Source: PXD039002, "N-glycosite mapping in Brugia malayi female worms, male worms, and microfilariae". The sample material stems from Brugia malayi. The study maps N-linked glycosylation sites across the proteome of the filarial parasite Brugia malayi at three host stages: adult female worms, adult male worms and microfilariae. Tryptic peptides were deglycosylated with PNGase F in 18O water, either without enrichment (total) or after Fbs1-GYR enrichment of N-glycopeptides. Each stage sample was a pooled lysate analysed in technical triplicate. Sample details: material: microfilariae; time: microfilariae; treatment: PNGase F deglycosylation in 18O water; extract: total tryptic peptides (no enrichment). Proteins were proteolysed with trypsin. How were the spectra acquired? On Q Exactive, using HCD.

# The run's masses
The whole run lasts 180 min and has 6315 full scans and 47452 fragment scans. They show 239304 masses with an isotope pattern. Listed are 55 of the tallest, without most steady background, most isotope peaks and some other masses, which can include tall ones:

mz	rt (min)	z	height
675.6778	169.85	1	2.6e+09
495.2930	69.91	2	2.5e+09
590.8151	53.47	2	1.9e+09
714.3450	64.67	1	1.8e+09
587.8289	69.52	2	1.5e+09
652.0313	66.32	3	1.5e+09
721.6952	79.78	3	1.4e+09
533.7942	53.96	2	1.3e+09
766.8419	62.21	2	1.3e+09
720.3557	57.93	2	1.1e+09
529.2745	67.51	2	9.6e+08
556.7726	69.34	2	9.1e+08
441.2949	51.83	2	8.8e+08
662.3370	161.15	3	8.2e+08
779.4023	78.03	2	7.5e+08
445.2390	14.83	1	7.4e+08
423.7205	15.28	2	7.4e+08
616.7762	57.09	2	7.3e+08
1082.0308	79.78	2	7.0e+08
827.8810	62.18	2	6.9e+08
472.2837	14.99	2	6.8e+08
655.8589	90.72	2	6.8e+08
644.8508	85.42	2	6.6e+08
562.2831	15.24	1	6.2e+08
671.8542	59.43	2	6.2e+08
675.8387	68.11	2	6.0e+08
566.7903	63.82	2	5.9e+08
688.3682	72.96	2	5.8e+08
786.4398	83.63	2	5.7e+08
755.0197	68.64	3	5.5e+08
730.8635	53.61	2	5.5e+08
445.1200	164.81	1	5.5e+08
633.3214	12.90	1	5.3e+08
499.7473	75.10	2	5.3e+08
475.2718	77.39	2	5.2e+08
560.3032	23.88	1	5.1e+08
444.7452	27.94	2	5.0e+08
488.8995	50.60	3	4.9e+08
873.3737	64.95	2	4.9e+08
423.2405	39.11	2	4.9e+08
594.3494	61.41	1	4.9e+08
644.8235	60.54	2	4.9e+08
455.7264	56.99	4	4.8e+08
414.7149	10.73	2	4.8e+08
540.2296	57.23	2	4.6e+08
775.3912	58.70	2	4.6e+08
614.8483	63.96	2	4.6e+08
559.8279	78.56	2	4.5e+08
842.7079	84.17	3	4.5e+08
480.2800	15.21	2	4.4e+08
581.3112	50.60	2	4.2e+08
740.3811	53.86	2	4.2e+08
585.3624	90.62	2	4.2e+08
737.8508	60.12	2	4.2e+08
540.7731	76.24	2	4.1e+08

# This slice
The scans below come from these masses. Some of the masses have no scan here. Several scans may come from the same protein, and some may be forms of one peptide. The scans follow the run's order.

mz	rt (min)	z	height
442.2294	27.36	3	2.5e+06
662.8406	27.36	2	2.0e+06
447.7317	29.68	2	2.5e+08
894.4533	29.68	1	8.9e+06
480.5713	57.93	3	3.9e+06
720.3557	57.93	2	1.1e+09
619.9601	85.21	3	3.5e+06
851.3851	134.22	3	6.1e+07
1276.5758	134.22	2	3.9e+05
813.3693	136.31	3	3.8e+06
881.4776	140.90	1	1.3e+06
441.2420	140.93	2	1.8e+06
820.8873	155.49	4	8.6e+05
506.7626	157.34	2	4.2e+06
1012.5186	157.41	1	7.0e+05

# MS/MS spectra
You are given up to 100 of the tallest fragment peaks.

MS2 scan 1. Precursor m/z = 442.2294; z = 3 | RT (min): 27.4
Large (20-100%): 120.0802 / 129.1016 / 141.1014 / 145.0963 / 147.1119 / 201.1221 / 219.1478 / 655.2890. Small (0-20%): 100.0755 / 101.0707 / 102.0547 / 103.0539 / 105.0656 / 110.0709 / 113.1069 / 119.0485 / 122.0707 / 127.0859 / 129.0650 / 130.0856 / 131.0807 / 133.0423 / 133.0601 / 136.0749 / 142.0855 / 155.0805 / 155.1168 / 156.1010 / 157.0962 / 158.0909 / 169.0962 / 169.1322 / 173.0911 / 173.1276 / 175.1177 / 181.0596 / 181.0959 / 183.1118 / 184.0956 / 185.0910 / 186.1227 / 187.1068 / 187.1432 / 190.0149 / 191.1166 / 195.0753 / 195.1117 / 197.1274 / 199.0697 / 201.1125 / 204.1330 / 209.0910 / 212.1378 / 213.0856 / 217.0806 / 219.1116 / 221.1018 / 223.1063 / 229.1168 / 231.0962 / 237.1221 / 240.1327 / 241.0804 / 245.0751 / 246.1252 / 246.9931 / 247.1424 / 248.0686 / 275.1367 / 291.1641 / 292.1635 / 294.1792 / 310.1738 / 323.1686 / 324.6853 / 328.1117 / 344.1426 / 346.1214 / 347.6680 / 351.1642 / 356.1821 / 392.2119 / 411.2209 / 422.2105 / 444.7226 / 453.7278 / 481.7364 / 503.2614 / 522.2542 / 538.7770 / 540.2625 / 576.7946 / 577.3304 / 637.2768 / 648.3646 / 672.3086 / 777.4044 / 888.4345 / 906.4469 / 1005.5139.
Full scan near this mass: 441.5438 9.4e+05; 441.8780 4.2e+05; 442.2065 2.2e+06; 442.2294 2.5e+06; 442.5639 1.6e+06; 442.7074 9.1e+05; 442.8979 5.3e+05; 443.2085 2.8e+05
Candidate sequences: {"TAFVEEAK[Carbamidomethyl]TSGK": 0.90}
Source protein: Endochitinase (P29030)
What each peak is:
m/z 102.0547: imm. E
m/z 120.0802: imm. F
m/z 129.1016: y1-H2O
m/z 130.0856: y1-NH3
m/z 145.0963: a2
m/z 147.1119: y1
m/z 155.0805: b2-H2O
m/z 173.0911: b2
m/z 186.1227: y2-H2O
m/z 187.1068: y2-NH3
m/z 204.1330: y2
m/z 291.1641: y3
m/z 292.1635: a3
m/z 324.6853: y6(2+)
m/z 392.2119: y4
m/z 444.7226: y8-H2O(2+)
m/z 453.7278: y8(2+)
m/z 503.2614: y9(2+)
m/z 576.7946: y10(2+)
m/z 577.3304: y5
m/z 648.3646: y6
m/z 777.4044: y7
m/z 888.4345: y8-H2O
m/z 906.4469: y8
m/z 1005.5139: y9

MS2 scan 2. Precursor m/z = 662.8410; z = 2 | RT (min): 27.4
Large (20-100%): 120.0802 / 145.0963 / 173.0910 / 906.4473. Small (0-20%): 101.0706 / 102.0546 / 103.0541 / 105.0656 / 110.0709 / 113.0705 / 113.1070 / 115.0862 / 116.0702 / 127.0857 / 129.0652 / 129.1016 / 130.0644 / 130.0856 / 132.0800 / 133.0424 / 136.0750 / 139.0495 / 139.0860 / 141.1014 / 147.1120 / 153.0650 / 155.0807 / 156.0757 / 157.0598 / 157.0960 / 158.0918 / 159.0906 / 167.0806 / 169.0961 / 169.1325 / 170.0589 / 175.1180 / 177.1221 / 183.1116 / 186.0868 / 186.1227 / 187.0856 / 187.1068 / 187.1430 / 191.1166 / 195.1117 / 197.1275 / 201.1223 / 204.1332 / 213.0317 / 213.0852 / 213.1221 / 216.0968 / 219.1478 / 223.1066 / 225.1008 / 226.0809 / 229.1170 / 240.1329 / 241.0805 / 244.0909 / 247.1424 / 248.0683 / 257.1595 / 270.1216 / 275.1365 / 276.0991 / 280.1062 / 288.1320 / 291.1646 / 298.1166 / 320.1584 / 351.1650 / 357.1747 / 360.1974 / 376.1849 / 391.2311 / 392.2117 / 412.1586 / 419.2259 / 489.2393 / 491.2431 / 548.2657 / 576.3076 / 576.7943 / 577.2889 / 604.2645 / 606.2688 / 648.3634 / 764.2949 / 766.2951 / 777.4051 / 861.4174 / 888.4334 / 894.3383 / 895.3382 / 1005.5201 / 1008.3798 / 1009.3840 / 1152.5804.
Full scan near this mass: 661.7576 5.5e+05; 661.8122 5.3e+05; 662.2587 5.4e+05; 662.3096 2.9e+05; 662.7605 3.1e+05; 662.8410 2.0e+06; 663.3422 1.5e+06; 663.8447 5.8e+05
The same neutral mass as scan 1, at another charge and at about the same time. Recurring here: that scan's y2, y3, y4, y6, y7, y8, y9 and y10(2+).
Candidate sequences: {"TAFVEEAK[Carbamidomethyl]TSGK": 0.75}
Source protein: Endochitinase (P29030), if the peptide is right
What each peak is:
m/z 102.0546: imm. E
m/z 120.0802: imm. F
m/z 129.1016: y1-H2O
m/z 130.0856: y1-NH3
m/z 145.0963: a2
m/z 147.1120: y1
m/z 155.0807: b2-H2O
m/z 173.0910: b2
m/z 186.1227: y2-H2O
m/z 187.1068: y2-NH3
m/z 201.1223: internal VE-CO
m/z 204.1332: y2
m/z 219.1478: internal FV-CO
m/z 229.1170: internal VE
m/z 247.1424: internal FV
m/z 257.1595: internal AK[Carbamidomethyl]
m/z 291.1646: y3
m/z 320.1584: b3
m/z 376.1849: internal FVE
m/z 391.2311: a4
m/z 392.2117: y4
m/z 419.2259: b4
m/z 548.2657: b5
m/z 576.7943: y10(2+)
m/z 648.3634: y6
m/z 777.4051: y7
m/z 888.4334: y8-H2O
m/z 906.4473: y8
m/z 1005.5201: y9
m/z 1152.5804: y10

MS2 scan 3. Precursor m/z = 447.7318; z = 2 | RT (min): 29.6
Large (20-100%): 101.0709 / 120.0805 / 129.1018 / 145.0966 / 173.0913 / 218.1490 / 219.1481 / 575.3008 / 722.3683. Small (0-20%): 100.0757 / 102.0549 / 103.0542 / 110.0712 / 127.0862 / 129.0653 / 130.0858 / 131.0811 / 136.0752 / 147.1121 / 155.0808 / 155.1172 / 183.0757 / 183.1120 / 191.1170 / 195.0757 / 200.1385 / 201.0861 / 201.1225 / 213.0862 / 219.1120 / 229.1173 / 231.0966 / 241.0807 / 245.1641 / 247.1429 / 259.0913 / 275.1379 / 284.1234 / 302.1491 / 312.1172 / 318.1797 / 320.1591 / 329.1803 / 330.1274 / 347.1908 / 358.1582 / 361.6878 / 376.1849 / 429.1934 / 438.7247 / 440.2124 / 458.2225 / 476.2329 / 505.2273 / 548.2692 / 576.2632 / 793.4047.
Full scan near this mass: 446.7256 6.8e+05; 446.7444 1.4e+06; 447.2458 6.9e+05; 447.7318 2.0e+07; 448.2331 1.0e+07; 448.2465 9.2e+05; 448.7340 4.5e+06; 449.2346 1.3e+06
Compared with scan 1, the neutral mass is about 430.22 Da lighter. The peaks in common include that scan's b2 and y1. Moved by the same mass, divided by the ion's charge: scan 1's y6 to 218.1490 (y2 here), y7 to 347.1908 (y3 here), y8 to 476.2329 (y4 here), y9 to 575.3008 (y5 here), y10(2+) to 361.6878 (y6(2+) here).
Candidate sequences: {"TAFVEEAK": 0.99}
Source protein: Endochitinase (P29030)
What each peak is:
m/z 102.0549: imm. E
m/z 120.0805: imm. F
m/z 129.1018: y1-H2O
m/z 130.0858: y1-NH3
m/z 145.0966: a2
m/z 147.1121: y1
m/z 155.0808: b2-H2O
m/z 173.0913: b2
m/z 183.0757: internal EA-H2O
m/z 191.1170: internal AF-CO
m/z 200.1385: y2-H2O
m/z 201.0861: internal EA
m/z 201.1225: y2-NH3
m/z 218.1490: y2
m/z 219.1120: internal AF
m/z 219.1481: internal FV-CO
m/z 229.1173: internal VE
m/z 231.0966: internal EE-CO
m/z 241.0807: internal EE-H2O
m/z 247.1429: internal FV
m/z 259.0913: internal EE
m/z 302.1491: b3-H2O
m/z 312.1172: internal EEA-H2O
m/z 318.1797: internal AFV
m/z 320.1591: b3
m/z 329.1803: y3-H2O
m/z 330.1274: internal EEA
m/z 347.1908: y3
m/z 358.1582: internal VEE
m/z 361.6878: y6(2+)
m/z 376.1849: internal FVE
m/z 429.1934: internal VEEA
m/z 438.7247: prec-H2O(2+)
m/z 458.2225: y4-H2O
m/z 476.2329: y4
m/z 505.2273: internal FVEE
m/z 548.2692: b5
m/z 575.3008: y5
m/z 722.3683: y6
m/z 793.4047: y7

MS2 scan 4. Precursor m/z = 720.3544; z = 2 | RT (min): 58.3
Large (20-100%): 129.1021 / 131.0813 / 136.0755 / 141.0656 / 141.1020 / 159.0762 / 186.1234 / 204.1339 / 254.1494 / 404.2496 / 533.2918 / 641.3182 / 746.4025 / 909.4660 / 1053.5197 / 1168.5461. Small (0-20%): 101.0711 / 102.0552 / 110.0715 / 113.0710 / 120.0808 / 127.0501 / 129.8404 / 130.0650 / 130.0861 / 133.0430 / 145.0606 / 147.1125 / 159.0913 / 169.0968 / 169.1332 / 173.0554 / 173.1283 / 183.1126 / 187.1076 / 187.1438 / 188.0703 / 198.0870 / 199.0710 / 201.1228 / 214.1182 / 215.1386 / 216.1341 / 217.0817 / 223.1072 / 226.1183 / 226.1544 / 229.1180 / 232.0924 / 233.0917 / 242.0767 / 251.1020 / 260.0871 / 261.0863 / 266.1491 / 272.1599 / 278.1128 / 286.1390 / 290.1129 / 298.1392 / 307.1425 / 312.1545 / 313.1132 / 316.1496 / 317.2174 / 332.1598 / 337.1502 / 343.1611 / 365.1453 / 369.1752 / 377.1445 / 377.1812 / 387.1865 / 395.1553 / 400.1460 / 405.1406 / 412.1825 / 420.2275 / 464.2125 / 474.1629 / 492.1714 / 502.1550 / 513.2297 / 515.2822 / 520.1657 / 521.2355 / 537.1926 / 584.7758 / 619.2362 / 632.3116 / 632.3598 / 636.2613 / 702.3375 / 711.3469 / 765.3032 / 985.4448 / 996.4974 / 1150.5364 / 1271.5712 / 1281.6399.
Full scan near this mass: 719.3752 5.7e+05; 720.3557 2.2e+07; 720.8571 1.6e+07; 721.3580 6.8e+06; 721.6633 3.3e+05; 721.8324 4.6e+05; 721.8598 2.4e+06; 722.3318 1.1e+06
Candidate sequences: {"GTIDGSYNVESLGK": 0.99}
Source protein: Endochitinase (P29030)
What each peak is:
m/z 102.0552: imm. E
m/z 127.0501: internal GS-H2O
m/z 129.1021: y1-H2O
m/z 130.0861: y1-NH3
m/z 131.0813: a2
m/z 136.0755: imm. Y
m/z 141.0656: b2-H2O
m/z 145.0606: internal GS
m/z 147.1125: y1
m/z 159.0762: b2
m/z 173.0554: internal DG
m/z 173.1283: internal SL-CO
m/z 183.1126: internal SL-H2O
m/z 186.1234: y2-H2O
m/z 187.1076: y2-NH3
m/z 187.1438: internal TI-CO
m/z 199.0710: internal ES-H2O
m/z 201.1228: internal SL
m/z 204.1339: y2
m/z 214.1182: internal NV
m/z 215.1386: internal TI
m/z 217.0817: internal ES
m/z 223.1072: internal SY-CO
m/z 229.1180: internal ID
m/z 233.0917: internal SY-H2O
m/z 242.0767: internal DGS-H2O
m/z 251.1020: internal SY
m/z 254.1494: b3-H2O
m/z 260.0871: internal DGS
m/z 272.1599: b3
m/z 278.1128: internal YN
m/z 286.1390: internal IDG
m/z 298.1392: internal VES-H2O
m/z 316.1496: internal VES
m/z 317.2174: y3
m/z 343.1611: internal NVE
m/z 365.1453: internal SYN
m/z 369.1752: b4-H2O
m/z 377.1812: internal YNV
m/z 387.1865: b4
m/z 404.2496: y4
m/z 464.2125: internal SYNV
m/z 513.2297: b6-H2O
m/z 515.2822: y5-H2O
m/z 533.2918: y5
m/z 584.7758: y11(2+)
m/z 632.3116: y12-H2O(2+)
m/z 632.3598: y6
m/z 641.3182: y12(2+)
m/z 711.3469: prec-H2O(2+)
m/z 746.4025: y7
m/z 909.4660: y8
m/z 996.4974: y9
m/z 1053.5197: y10
m/z 1150.5364: y11-H2O
m/z 1168.5461: y11
m/z 1281.6399: y12

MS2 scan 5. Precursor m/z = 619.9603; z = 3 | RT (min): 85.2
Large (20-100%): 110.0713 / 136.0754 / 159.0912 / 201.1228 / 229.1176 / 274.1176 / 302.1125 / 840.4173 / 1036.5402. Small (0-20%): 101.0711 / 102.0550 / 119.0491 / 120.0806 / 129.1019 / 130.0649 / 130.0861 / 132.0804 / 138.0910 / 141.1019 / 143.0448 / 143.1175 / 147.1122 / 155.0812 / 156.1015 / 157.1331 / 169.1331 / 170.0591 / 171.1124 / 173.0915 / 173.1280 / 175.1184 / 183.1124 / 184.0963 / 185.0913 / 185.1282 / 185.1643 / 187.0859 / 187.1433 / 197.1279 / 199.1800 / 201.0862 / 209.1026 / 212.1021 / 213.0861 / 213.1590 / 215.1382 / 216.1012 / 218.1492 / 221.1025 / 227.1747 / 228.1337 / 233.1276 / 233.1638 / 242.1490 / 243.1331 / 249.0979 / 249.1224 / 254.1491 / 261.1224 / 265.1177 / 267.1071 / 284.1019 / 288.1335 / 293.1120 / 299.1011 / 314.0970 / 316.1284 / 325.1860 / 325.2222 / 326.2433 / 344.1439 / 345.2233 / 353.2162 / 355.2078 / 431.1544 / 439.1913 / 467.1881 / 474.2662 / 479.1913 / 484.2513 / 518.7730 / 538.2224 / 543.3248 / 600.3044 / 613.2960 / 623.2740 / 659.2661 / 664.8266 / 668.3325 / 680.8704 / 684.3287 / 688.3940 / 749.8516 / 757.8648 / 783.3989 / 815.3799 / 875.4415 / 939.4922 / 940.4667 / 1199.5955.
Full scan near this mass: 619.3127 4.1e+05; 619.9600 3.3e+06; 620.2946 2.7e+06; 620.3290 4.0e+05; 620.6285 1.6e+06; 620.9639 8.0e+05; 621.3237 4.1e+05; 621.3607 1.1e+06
Candidate sequences: {"DLDWEYPVGVAEEHAK": 0.99}
Source protein: Endochitinase (P29030)
What each peak is:
m/z 102.0550: imm. E
m/z 110.0713: imm. H
m/z 129.1019: y1-H2O
m/z 130.0861: y1-NH3
m/z 136.0754: imm. Y
m/z 143.1175: internal VA-CO
m/z 147.1122: y1
m/z 159.0912: imm. W
m/z 169.1331: internal PV-CO
m/z 171.1124: internal VA
m/z 173.0915: internal AE-CO
m/z 197.1279: internal PV
m/z 201.0862: internal AE
m/z 201.1228: a2
m/z 209.1026: internal HA
m/z 218.1492: y2
m/z 228.1337: internal GVA
m/z 229.1176: b2
m/z 233.1276: internal YP-CO
m/z 249.0979: internal EH-H2O
m/z 254.1491: internal PVG
m/z 261.1224: internal YP
m/z 265.1177: internal EY-CO
m/z 267.1071: internal EH
m/z 274.1176: internal DW-CO
m/z 288.1335: internal WE-CO
m/z 293.1120: internal EY
m/z 302.1125: internal DW
m/z 316.1284: internal WE
m/z 344.1439: b3
m/z 353.2162: internal PVGV
m/z 355.2078: y3
m/z 431.1544: internal DWE
m/z 467.1881: internal AEEH
m/z 479.1913: internal WEY
m/z 484.2513: y4
m/z 518.7730: y10(2+)
m/z 600.3044: y11(2+)
m/z 613.2960: y5
m/z 659.2661: b5
m/z 664.8266: y12(2+)
m/z 684.3287: y6
m/z 757.8648: y13(2+)
m/z 783.3989: y7
m/z 815.3799: y14(2+)
m/z 840.4173: y8
m/z 939.4922: y9
m/z 1036.5402: y10
m/z 1199.5955: y11

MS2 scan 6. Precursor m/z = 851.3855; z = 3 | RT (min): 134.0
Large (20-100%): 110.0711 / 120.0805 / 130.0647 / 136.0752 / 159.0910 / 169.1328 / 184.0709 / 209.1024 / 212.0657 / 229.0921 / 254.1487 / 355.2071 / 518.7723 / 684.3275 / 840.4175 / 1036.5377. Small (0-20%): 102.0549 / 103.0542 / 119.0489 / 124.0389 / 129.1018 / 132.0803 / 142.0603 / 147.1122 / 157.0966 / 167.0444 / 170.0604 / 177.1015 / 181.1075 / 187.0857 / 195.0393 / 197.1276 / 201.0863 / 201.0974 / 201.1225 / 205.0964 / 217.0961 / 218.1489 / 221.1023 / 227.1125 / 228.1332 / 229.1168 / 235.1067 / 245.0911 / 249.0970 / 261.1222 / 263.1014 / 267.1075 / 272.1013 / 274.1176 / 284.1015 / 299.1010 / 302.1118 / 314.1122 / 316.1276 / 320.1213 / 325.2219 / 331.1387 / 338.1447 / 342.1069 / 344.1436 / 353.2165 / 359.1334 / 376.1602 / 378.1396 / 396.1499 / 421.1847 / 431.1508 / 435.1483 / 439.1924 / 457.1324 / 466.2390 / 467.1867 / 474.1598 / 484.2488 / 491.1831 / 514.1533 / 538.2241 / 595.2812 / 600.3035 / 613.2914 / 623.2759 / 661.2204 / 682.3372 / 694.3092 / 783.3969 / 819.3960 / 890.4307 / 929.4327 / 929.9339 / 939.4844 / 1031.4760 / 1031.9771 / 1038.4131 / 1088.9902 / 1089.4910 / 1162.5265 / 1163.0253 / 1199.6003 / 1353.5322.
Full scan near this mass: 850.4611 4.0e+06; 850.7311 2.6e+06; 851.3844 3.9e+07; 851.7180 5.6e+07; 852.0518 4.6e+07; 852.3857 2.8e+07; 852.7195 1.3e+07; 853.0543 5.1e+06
Compared with scan 5, the neutral mass is about 694.28 Da heavier. Recurring here: that scan's y6, y7, y8, y9, y10, y10(2+), y11 and y11(2+). Shifted by that mass, divided by the ion's charge: that scan's b3 to 1038.4131 (b9 here), b5 to 1353.5322 (b11 here), y14(2+) to 1162.5265 (y20(2+) here).
Candidate sequences: {"NNFDGFDLDWEYPVGVAEEHAK": 0.99}
Source protein: Endochitinase (P29030)
What each peak is:
m/z 102.0549: imm. E
m/z 110.0711: imm. H
m/z 120.0805: imm. F
m/z 129.1018: y1-H2O
m/z 136.0752: imm. Y
m/z 147.1122: y1
m/z 157.0966: internal VG
m/z 159.0910: imm. W
m/z 169.1328: internal PV-CO
m/z 177.1015: internal GF-CO
m/z 181.1075: internal HA-CO
m/z 197.1276: internal PV
m/z 201.0863: internal AE
m/z 201.0974: a2
m/z 201.1225: y2-NH3
m/z 205.0964: internal GF
m/z 209.1024: internal HA
m/z 212.0657: b2-NH3
m/z 218.1489: y2
m/z 228.1332: internal GVA
m/z 229.0921: b2
m/z 229.1168: internal DL
m/z 235.1067: internal FD-CO
m/z 249.0970: internal EH-H2O
m/z 254.1487: internal PVG
m/z 261.1222: internal YP
m/z 263.1014: internal FD
m/z 267.1075: internal EH
m/z 274.1176: internal DW-CO
m/z 302.1118: internal DW
m/z 316.1276: internal WE
m/z 320.1213: internal FDG
m/z 338.1447: internal EHA
m/z 344.1436: internal DLD
m/z 353.2165: internal PVGV
m/z 355.2071: y3
m/z 359.1334: b3-NH3
m/z 376.1602: b3
m/z 378.1396: internal EEH-H2O
m/z 396.1499: internal EEH
m/z 431.1508: internal DWE
m/z 435.1483: internal DGFD
m/z 466.2390: y4-H2O
m/z 467.1867: internal FDGF
m/z 474.1598: b4-NH3
m/z 484.2488: y4
m/z 491.1831: b4
m/z 518.7723: y10(2+)
m/z 595.2812: y5-H2O
m/z 600.3035: y11(2+)
m/z 613.2914: y5
m/z 684.3275: y6
m/z 783.3969: y7
m/z 840.4175: y8
m/z 929.4327: y16(2+)
m/z 929.9339: y16(2+) iso1
m/z 939.4844: y9
m/z 1031.4760: y18(2+)
m/z 1031.9771: y18(2+) iso1
m/z 1036.5377: y10
m/z 1038.4131: b9
m/z 1088.9902: y19(2+)
m/z 1089.4910: y19(2+) iso1
m/z 1162.5265: y20(2+)
m/z 1163.0253: y20(2+) iso1
m/z 1199.6003: y11
m/z 1353.5322: b11

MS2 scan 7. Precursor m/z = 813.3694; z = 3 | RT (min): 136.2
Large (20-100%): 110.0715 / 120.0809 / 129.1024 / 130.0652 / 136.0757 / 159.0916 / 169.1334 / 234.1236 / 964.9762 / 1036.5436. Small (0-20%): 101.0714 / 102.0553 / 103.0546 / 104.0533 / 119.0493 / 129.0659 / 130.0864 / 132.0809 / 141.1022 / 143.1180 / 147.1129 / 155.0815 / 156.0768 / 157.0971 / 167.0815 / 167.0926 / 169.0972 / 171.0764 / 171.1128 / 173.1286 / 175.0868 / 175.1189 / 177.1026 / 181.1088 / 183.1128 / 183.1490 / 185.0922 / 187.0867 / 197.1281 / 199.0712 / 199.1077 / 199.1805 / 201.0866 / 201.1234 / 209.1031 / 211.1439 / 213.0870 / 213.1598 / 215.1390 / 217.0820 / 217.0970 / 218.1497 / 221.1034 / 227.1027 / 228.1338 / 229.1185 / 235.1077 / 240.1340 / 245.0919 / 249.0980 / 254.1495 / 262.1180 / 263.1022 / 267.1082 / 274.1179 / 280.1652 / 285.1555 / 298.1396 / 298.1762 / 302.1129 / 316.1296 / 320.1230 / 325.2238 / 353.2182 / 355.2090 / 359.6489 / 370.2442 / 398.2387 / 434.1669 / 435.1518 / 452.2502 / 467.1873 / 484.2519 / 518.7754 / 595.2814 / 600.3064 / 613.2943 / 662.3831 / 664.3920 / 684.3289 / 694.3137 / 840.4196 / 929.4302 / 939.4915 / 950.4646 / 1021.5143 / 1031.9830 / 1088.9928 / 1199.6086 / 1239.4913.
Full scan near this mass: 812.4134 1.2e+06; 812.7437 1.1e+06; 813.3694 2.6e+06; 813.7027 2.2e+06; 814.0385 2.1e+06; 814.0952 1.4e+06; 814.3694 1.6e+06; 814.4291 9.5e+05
Compared with scan 6, this peptide measures about 114.05 Da lighter. The peaks in common include that scan's y8, y9, y10, y10(2+), y11, y11(2+), y16(2+) and y19(2+). Shifted by that mass: scan 6's b3 to 262.1180 (b2 here), b11 to 1239.4913 (b10 here).
Candidate sequences: {"NFDGFDLDWEYPVGVAEEHAK": 0.99}
Source protein: Endochitinase (P29030)
What each peak is:
m/z 102.0553: imm. E
m/z 110.0715: imm. H
m/z 120.0809: imm. F
m/z 129.1024: y1-H2O
m/z 130.0864: y1-NH3
m/z 136.0757: imm. Y
m/z 143.1180: internal VA-CO
m/z 147.1129: y1
m/z 157.0971: internal VG
m/z 159.0916: imm. W
m/z 169.1334: internal PV-CO
m/z 171.1128: internal VA
m/z 181.1088: internal HA-CO
m/z 197.1281: internal PV
m/z 201.0866: internal AE
m/z 201.1234: y2-NH3
m/z 209.1031: internal HA
m/z 218.1497: y2
m/z 228.1338: internal GVA
m/z 229.1185: internal DL
m/z 234.1236: a2
m/z 235.1077: internal FD-CO
m/z 245.0919: b2-NH3
m/z 249.0980: internal EH-H2O
m/z 254.1495: internal PVG
m/z 262.1180: b2
m/z 263.1022: internal FD
m/z 267.1082: internal EH
m/z 274.1179: internal DW-CO
m/z 302.1129: internal DW
m/z 316.1296: internal WE
m/z 320.1230: internal FDG
m/z 353.2182: internal PVGV
m/z 355.2090: y3
m/z 434.1669: b4
m/z 435.1518: internal DGFD
m/z 467.1873: internal AEEH
m/z 484.2519: y4
m/z 518.7754: y10(2+)
m/z 595.2814: y5-H2O
m/z 600.3064: y11(2+)
m/z 613.2943: y5
m/z 684.3289: y6
m/z 840.4196: y8
m/z 929.4302: y16(2+)
m/z 939.4915: y9
m/z 1036.5436: y10
m/z 1088.9928: y19(2+)
m/z 1199.6086: y11
m/z 1239.4913: b10

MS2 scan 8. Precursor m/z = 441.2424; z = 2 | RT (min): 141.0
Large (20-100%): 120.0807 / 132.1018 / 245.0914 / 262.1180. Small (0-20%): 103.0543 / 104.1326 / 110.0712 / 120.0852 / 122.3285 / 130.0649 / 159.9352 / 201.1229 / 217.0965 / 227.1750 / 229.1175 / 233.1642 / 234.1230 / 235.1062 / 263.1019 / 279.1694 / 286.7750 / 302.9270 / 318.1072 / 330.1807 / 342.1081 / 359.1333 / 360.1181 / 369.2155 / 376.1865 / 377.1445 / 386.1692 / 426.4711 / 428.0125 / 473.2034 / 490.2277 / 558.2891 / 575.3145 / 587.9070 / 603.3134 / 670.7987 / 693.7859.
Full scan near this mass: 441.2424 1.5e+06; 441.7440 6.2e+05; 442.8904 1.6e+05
Candidate sequences: {"NFDLLFL": 0.98}
Source protein: Endochitinase (P29030)
What each peak is:
m/z 120.0807: imm. F
m/z 132.1018: y1
m/z 201.1229: internal DL-CO
m/z 227.1750: internal LL
m/z 229.1175: internal DL
m/z 234.1230: a2
m/z 235.1062: internal FD-CO
m/z 245.0914: b2-NH3
m/z 262.1180: b2
m/z 263.1019: internal FD
m/z 279.1694: y2
m/z 359.1333: b3-H2O
m/z 360.1181: b3-NH3
m/z 376.1865: internal FDL
m/z 377.1445: b3
m/z 473.2034: b4-NH3
m/z 490.2277: b4
m/z 575.3145: a5
m/z 603.3134: b5

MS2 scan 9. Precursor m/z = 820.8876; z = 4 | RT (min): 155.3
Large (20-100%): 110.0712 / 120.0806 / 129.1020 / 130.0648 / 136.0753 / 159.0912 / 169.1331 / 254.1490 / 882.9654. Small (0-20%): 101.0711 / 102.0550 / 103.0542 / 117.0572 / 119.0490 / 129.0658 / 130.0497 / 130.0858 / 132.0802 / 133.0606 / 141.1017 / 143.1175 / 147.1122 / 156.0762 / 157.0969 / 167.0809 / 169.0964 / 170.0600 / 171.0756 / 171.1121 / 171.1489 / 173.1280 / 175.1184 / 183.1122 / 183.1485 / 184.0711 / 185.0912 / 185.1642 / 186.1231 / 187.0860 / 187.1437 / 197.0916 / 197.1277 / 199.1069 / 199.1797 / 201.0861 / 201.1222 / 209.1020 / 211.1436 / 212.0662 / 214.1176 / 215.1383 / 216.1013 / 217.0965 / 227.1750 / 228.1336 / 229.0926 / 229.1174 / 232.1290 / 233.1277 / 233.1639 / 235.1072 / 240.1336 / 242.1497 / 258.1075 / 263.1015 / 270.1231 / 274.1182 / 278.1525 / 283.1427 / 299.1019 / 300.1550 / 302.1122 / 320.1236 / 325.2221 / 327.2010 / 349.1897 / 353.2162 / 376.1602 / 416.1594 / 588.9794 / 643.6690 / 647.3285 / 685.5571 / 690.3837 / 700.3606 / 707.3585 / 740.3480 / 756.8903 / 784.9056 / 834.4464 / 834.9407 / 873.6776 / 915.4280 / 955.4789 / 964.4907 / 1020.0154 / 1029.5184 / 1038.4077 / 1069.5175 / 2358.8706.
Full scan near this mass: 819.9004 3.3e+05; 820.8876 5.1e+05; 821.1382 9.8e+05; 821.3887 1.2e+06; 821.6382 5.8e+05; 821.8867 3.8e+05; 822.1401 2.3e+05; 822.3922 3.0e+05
Candidate sequences: {"NNFDGFDLDWEYPVGVAEEH[Carbamidomethyl]AKLVEAMK": 0.25, "NNFDGFDLDWEYPVGVAEEHAK[Carbamidomethyl]LVEAMK": 0.10}
The site of the modification is ambiguous.
Source protein: Endochitinase (P29030), if the peptide is right
What each peak is (top candidate):
m/z 102.0550: imm. E
m/z 110.0712: imm. H
m/z 120.0806: imm. F
m/z 129.1020: y1-H2O
m/z 130.0858: y1-NH3
m/z 136.0753: imm. Y
m/z 143.1175: internal VA-CO
m/z 147.1122: y1
m/z 157.0969: internal VG
m/z 159.0912: imm. W
m/z 169.1331: internal PV-CO
m/z 171.1121: internal VA
m/z 197.1277: internal PV
m/z 201.0861: internal AE
m/z 201.1222: internal DL-CO
m/z 212.0662: b2-NH3
m/z 228.1336: internal GVA
m/z 229.0926: b2
m/z 229.1174: internal DL
m/z 235.1072: internal FD-CO
m/z 254.1490: internal PVG
m/z 263.1015: internal FD
m/z 274.1182: internal DW-CO
m/z 278.1525: y2
m/z 300.1550: internal VAE
m/z 302.1122: internal DW
m/z 320.1236: internal FDG
m/z 327.2010: internal VGVA
m/z 349.1897: y3
m/z 353.2162: internal PVGV
m/z 376.1602: b3
m/z 588.9794: y16(3+)
m/z 690.3837: y6
m/z 784.9056: y14(2+)
m/z 834.4464: y15(2+)
m/z 834.9407: y15(2+) iso1
m/z 882.9654: y16(2+)
m/z 964.4907: y17(2+)
m/z 1020.0154: y18-H2O(2+)
m/z 1038.4077: b9

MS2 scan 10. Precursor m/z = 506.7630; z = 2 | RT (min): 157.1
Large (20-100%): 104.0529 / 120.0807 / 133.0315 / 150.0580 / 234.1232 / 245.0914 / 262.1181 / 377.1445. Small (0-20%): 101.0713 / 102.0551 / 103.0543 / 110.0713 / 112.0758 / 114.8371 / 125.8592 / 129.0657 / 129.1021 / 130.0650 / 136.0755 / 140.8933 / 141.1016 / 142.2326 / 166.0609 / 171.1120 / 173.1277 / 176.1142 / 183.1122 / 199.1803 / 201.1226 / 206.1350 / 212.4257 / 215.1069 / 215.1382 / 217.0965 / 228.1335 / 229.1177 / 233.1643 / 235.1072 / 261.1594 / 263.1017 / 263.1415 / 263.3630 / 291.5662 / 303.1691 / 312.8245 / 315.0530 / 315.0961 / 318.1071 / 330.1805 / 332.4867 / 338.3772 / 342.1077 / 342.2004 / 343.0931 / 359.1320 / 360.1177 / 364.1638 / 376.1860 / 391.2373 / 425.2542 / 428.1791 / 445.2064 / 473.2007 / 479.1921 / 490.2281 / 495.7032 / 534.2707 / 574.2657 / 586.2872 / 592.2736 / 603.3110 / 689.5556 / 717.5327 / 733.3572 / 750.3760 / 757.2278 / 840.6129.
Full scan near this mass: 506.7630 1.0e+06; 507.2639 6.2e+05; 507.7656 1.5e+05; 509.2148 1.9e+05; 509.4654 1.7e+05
Relative to scan 8, the neutral mass is about 131.04 Da heavier. Recurring here: that scan's b2, b3, b4 and b5. Shifted by that mass: scan 8's y1 to 263.1415 (y2 here).
Candidate sequences: {"NFDLLFLM": 0.99}
Source protein: Endochitinase (P29030)
What each peak is:
m/z 104.0529: imm. M
m/z 120.0807: imm. F
m/z 150.0580: y1
m/z 201.1226: internal DL-CO
m/z 229.1177: internal DL
m/z 233.1643: internal LF-CO
m/z 234.1232: a2
m/z 235.1072: internal FD-CO
m/z 245.0914: b2-NH3
m/z 261.1594: internal LF
m/z 262.1181: b2
m/z 263.1017: internal FD
m/z 263.1415: y2
m/z 342.2004: internal DLL
m/z 359.1320: b3-H2O
m/z 360.1177: b3-NH3
m/z 376.1860: internal FDL
m/z 377.1445: b3
m/z 473.2007: b4-NH3
m/z 490.2281: b4
m/z 586.2872: b5-NH3
m/z 603.3110: b5
m/z 733.3572: b6-NH3
m/z 750.3760: b6

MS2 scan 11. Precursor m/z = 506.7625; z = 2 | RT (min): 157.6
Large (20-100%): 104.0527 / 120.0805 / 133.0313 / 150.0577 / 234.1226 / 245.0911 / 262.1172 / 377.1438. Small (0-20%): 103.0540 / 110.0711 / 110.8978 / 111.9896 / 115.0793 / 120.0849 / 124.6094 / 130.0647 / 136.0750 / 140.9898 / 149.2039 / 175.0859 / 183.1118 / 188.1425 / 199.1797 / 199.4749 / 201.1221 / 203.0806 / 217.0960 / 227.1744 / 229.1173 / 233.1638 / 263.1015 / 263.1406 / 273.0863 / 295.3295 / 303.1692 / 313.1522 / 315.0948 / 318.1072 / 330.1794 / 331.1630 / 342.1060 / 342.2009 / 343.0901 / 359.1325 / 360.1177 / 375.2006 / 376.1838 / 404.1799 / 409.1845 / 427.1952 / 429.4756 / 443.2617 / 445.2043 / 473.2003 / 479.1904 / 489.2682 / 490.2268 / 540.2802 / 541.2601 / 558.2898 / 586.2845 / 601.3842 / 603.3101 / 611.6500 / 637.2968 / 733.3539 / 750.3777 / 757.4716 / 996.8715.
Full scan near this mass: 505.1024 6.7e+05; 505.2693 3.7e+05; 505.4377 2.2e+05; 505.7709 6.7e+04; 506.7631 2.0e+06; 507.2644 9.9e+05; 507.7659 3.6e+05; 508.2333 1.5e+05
The same precursor as scan 10. Shared peaks include that scan's b2, b3, b4, b5, b6, y1 and y2.
Candidate sequences: {"NFDLLFLM": 0.99}
Source protein: Endochitinase (P29030)
What each peak is:
m/z 104.0527: imm. M
m/z 120.0805: imm. F
m/z 150.0577: y1
m/z 199.1797: internal LL-CO
m/z 201.1221: internal DL-CO
m/z 227.1744: internal LL
m/z 229.1173: internal DL
m/z 234.1226: a2
m/z 245.0911: b2-NH3
m/z 262.1172: b2
m/z 263.1015: internal FD
m/z 263.1406: y2
m/z 342.2009: internal DLL
m/z 359.1325: b3-H2O
m/z 360.1177: b3-NH3
m/z 376.1838: internal FDL
m/z 377.1438: b3
m/z 473.2003: b4-NH3
m/z 489.2682: internal FDLL
m/z 490.2268: b4
m/z 586.2845: b5-NH3
m/z 603.3101: b5
m/z 733.3539: b6-NH3
m/z 750.3777: b6

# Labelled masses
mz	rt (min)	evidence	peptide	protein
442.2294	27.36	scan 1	TAFVEEAK[Carbamidomethyl]TSGK	Endochitinase (P29030)
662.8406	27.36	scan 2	TAFVEEAK[Carbamidomethyl]TSGK (uncertain)	Endochitinase (P29030), if the peptide is right
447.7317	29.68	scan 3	TAFVEEAK	Endochitinase (P29030)
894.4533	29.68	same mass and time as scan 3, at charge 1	TAFVEEAK	Endochitinase (P29030)
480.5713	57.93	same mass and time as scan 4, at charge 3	GTIDGSYNVESLGK	Endochitinase (P29030)
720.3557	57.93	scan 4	GTIDGSYNVESLGK	Endochitinase (P29030)
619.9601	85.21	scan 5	DLDWEYPVGVAEEHAK	Endochitinase (P29030)
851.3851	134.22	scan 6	NNFDGFDLDWEYPVGVAEEHAK	Endochitinase (P29030)
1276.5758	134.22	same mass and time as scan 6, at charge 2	NNFDGFDLDWEYPVGVAEEHAK	Endochitinase (P29030)
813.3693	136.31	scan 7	NFDGFDLDWEYPVGVAEEHAK	Endochitinase (P29030)
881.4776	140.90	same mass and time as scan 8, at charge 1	NFDLLFL	Endochitinase (P29030)
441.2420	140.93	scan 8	NFDLLFL	Endochitinase (P29030)
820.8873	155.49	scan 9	NNFDGFDLDWEYPVGVAEEH[Carbamidomethyl]AKLVEAMK (only a guess)	Endochitinase (P29030), if the peptide is right
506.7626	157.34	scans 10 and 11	NFDLLFLM	Endochitinase (P29030)
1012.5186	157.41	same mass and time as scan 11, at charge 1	NFDLLFLM	Endochitinase (P29030)

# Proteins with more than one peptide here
- Scans 1, 3, 4, 5, 6, 7, 8, 10 and 11: 8 peptides of Endochitinase (P29030). These scans cover residues 138-159, 166-177 and 191-212 of its 504 residues. Scans 2 and 9 may belong here too.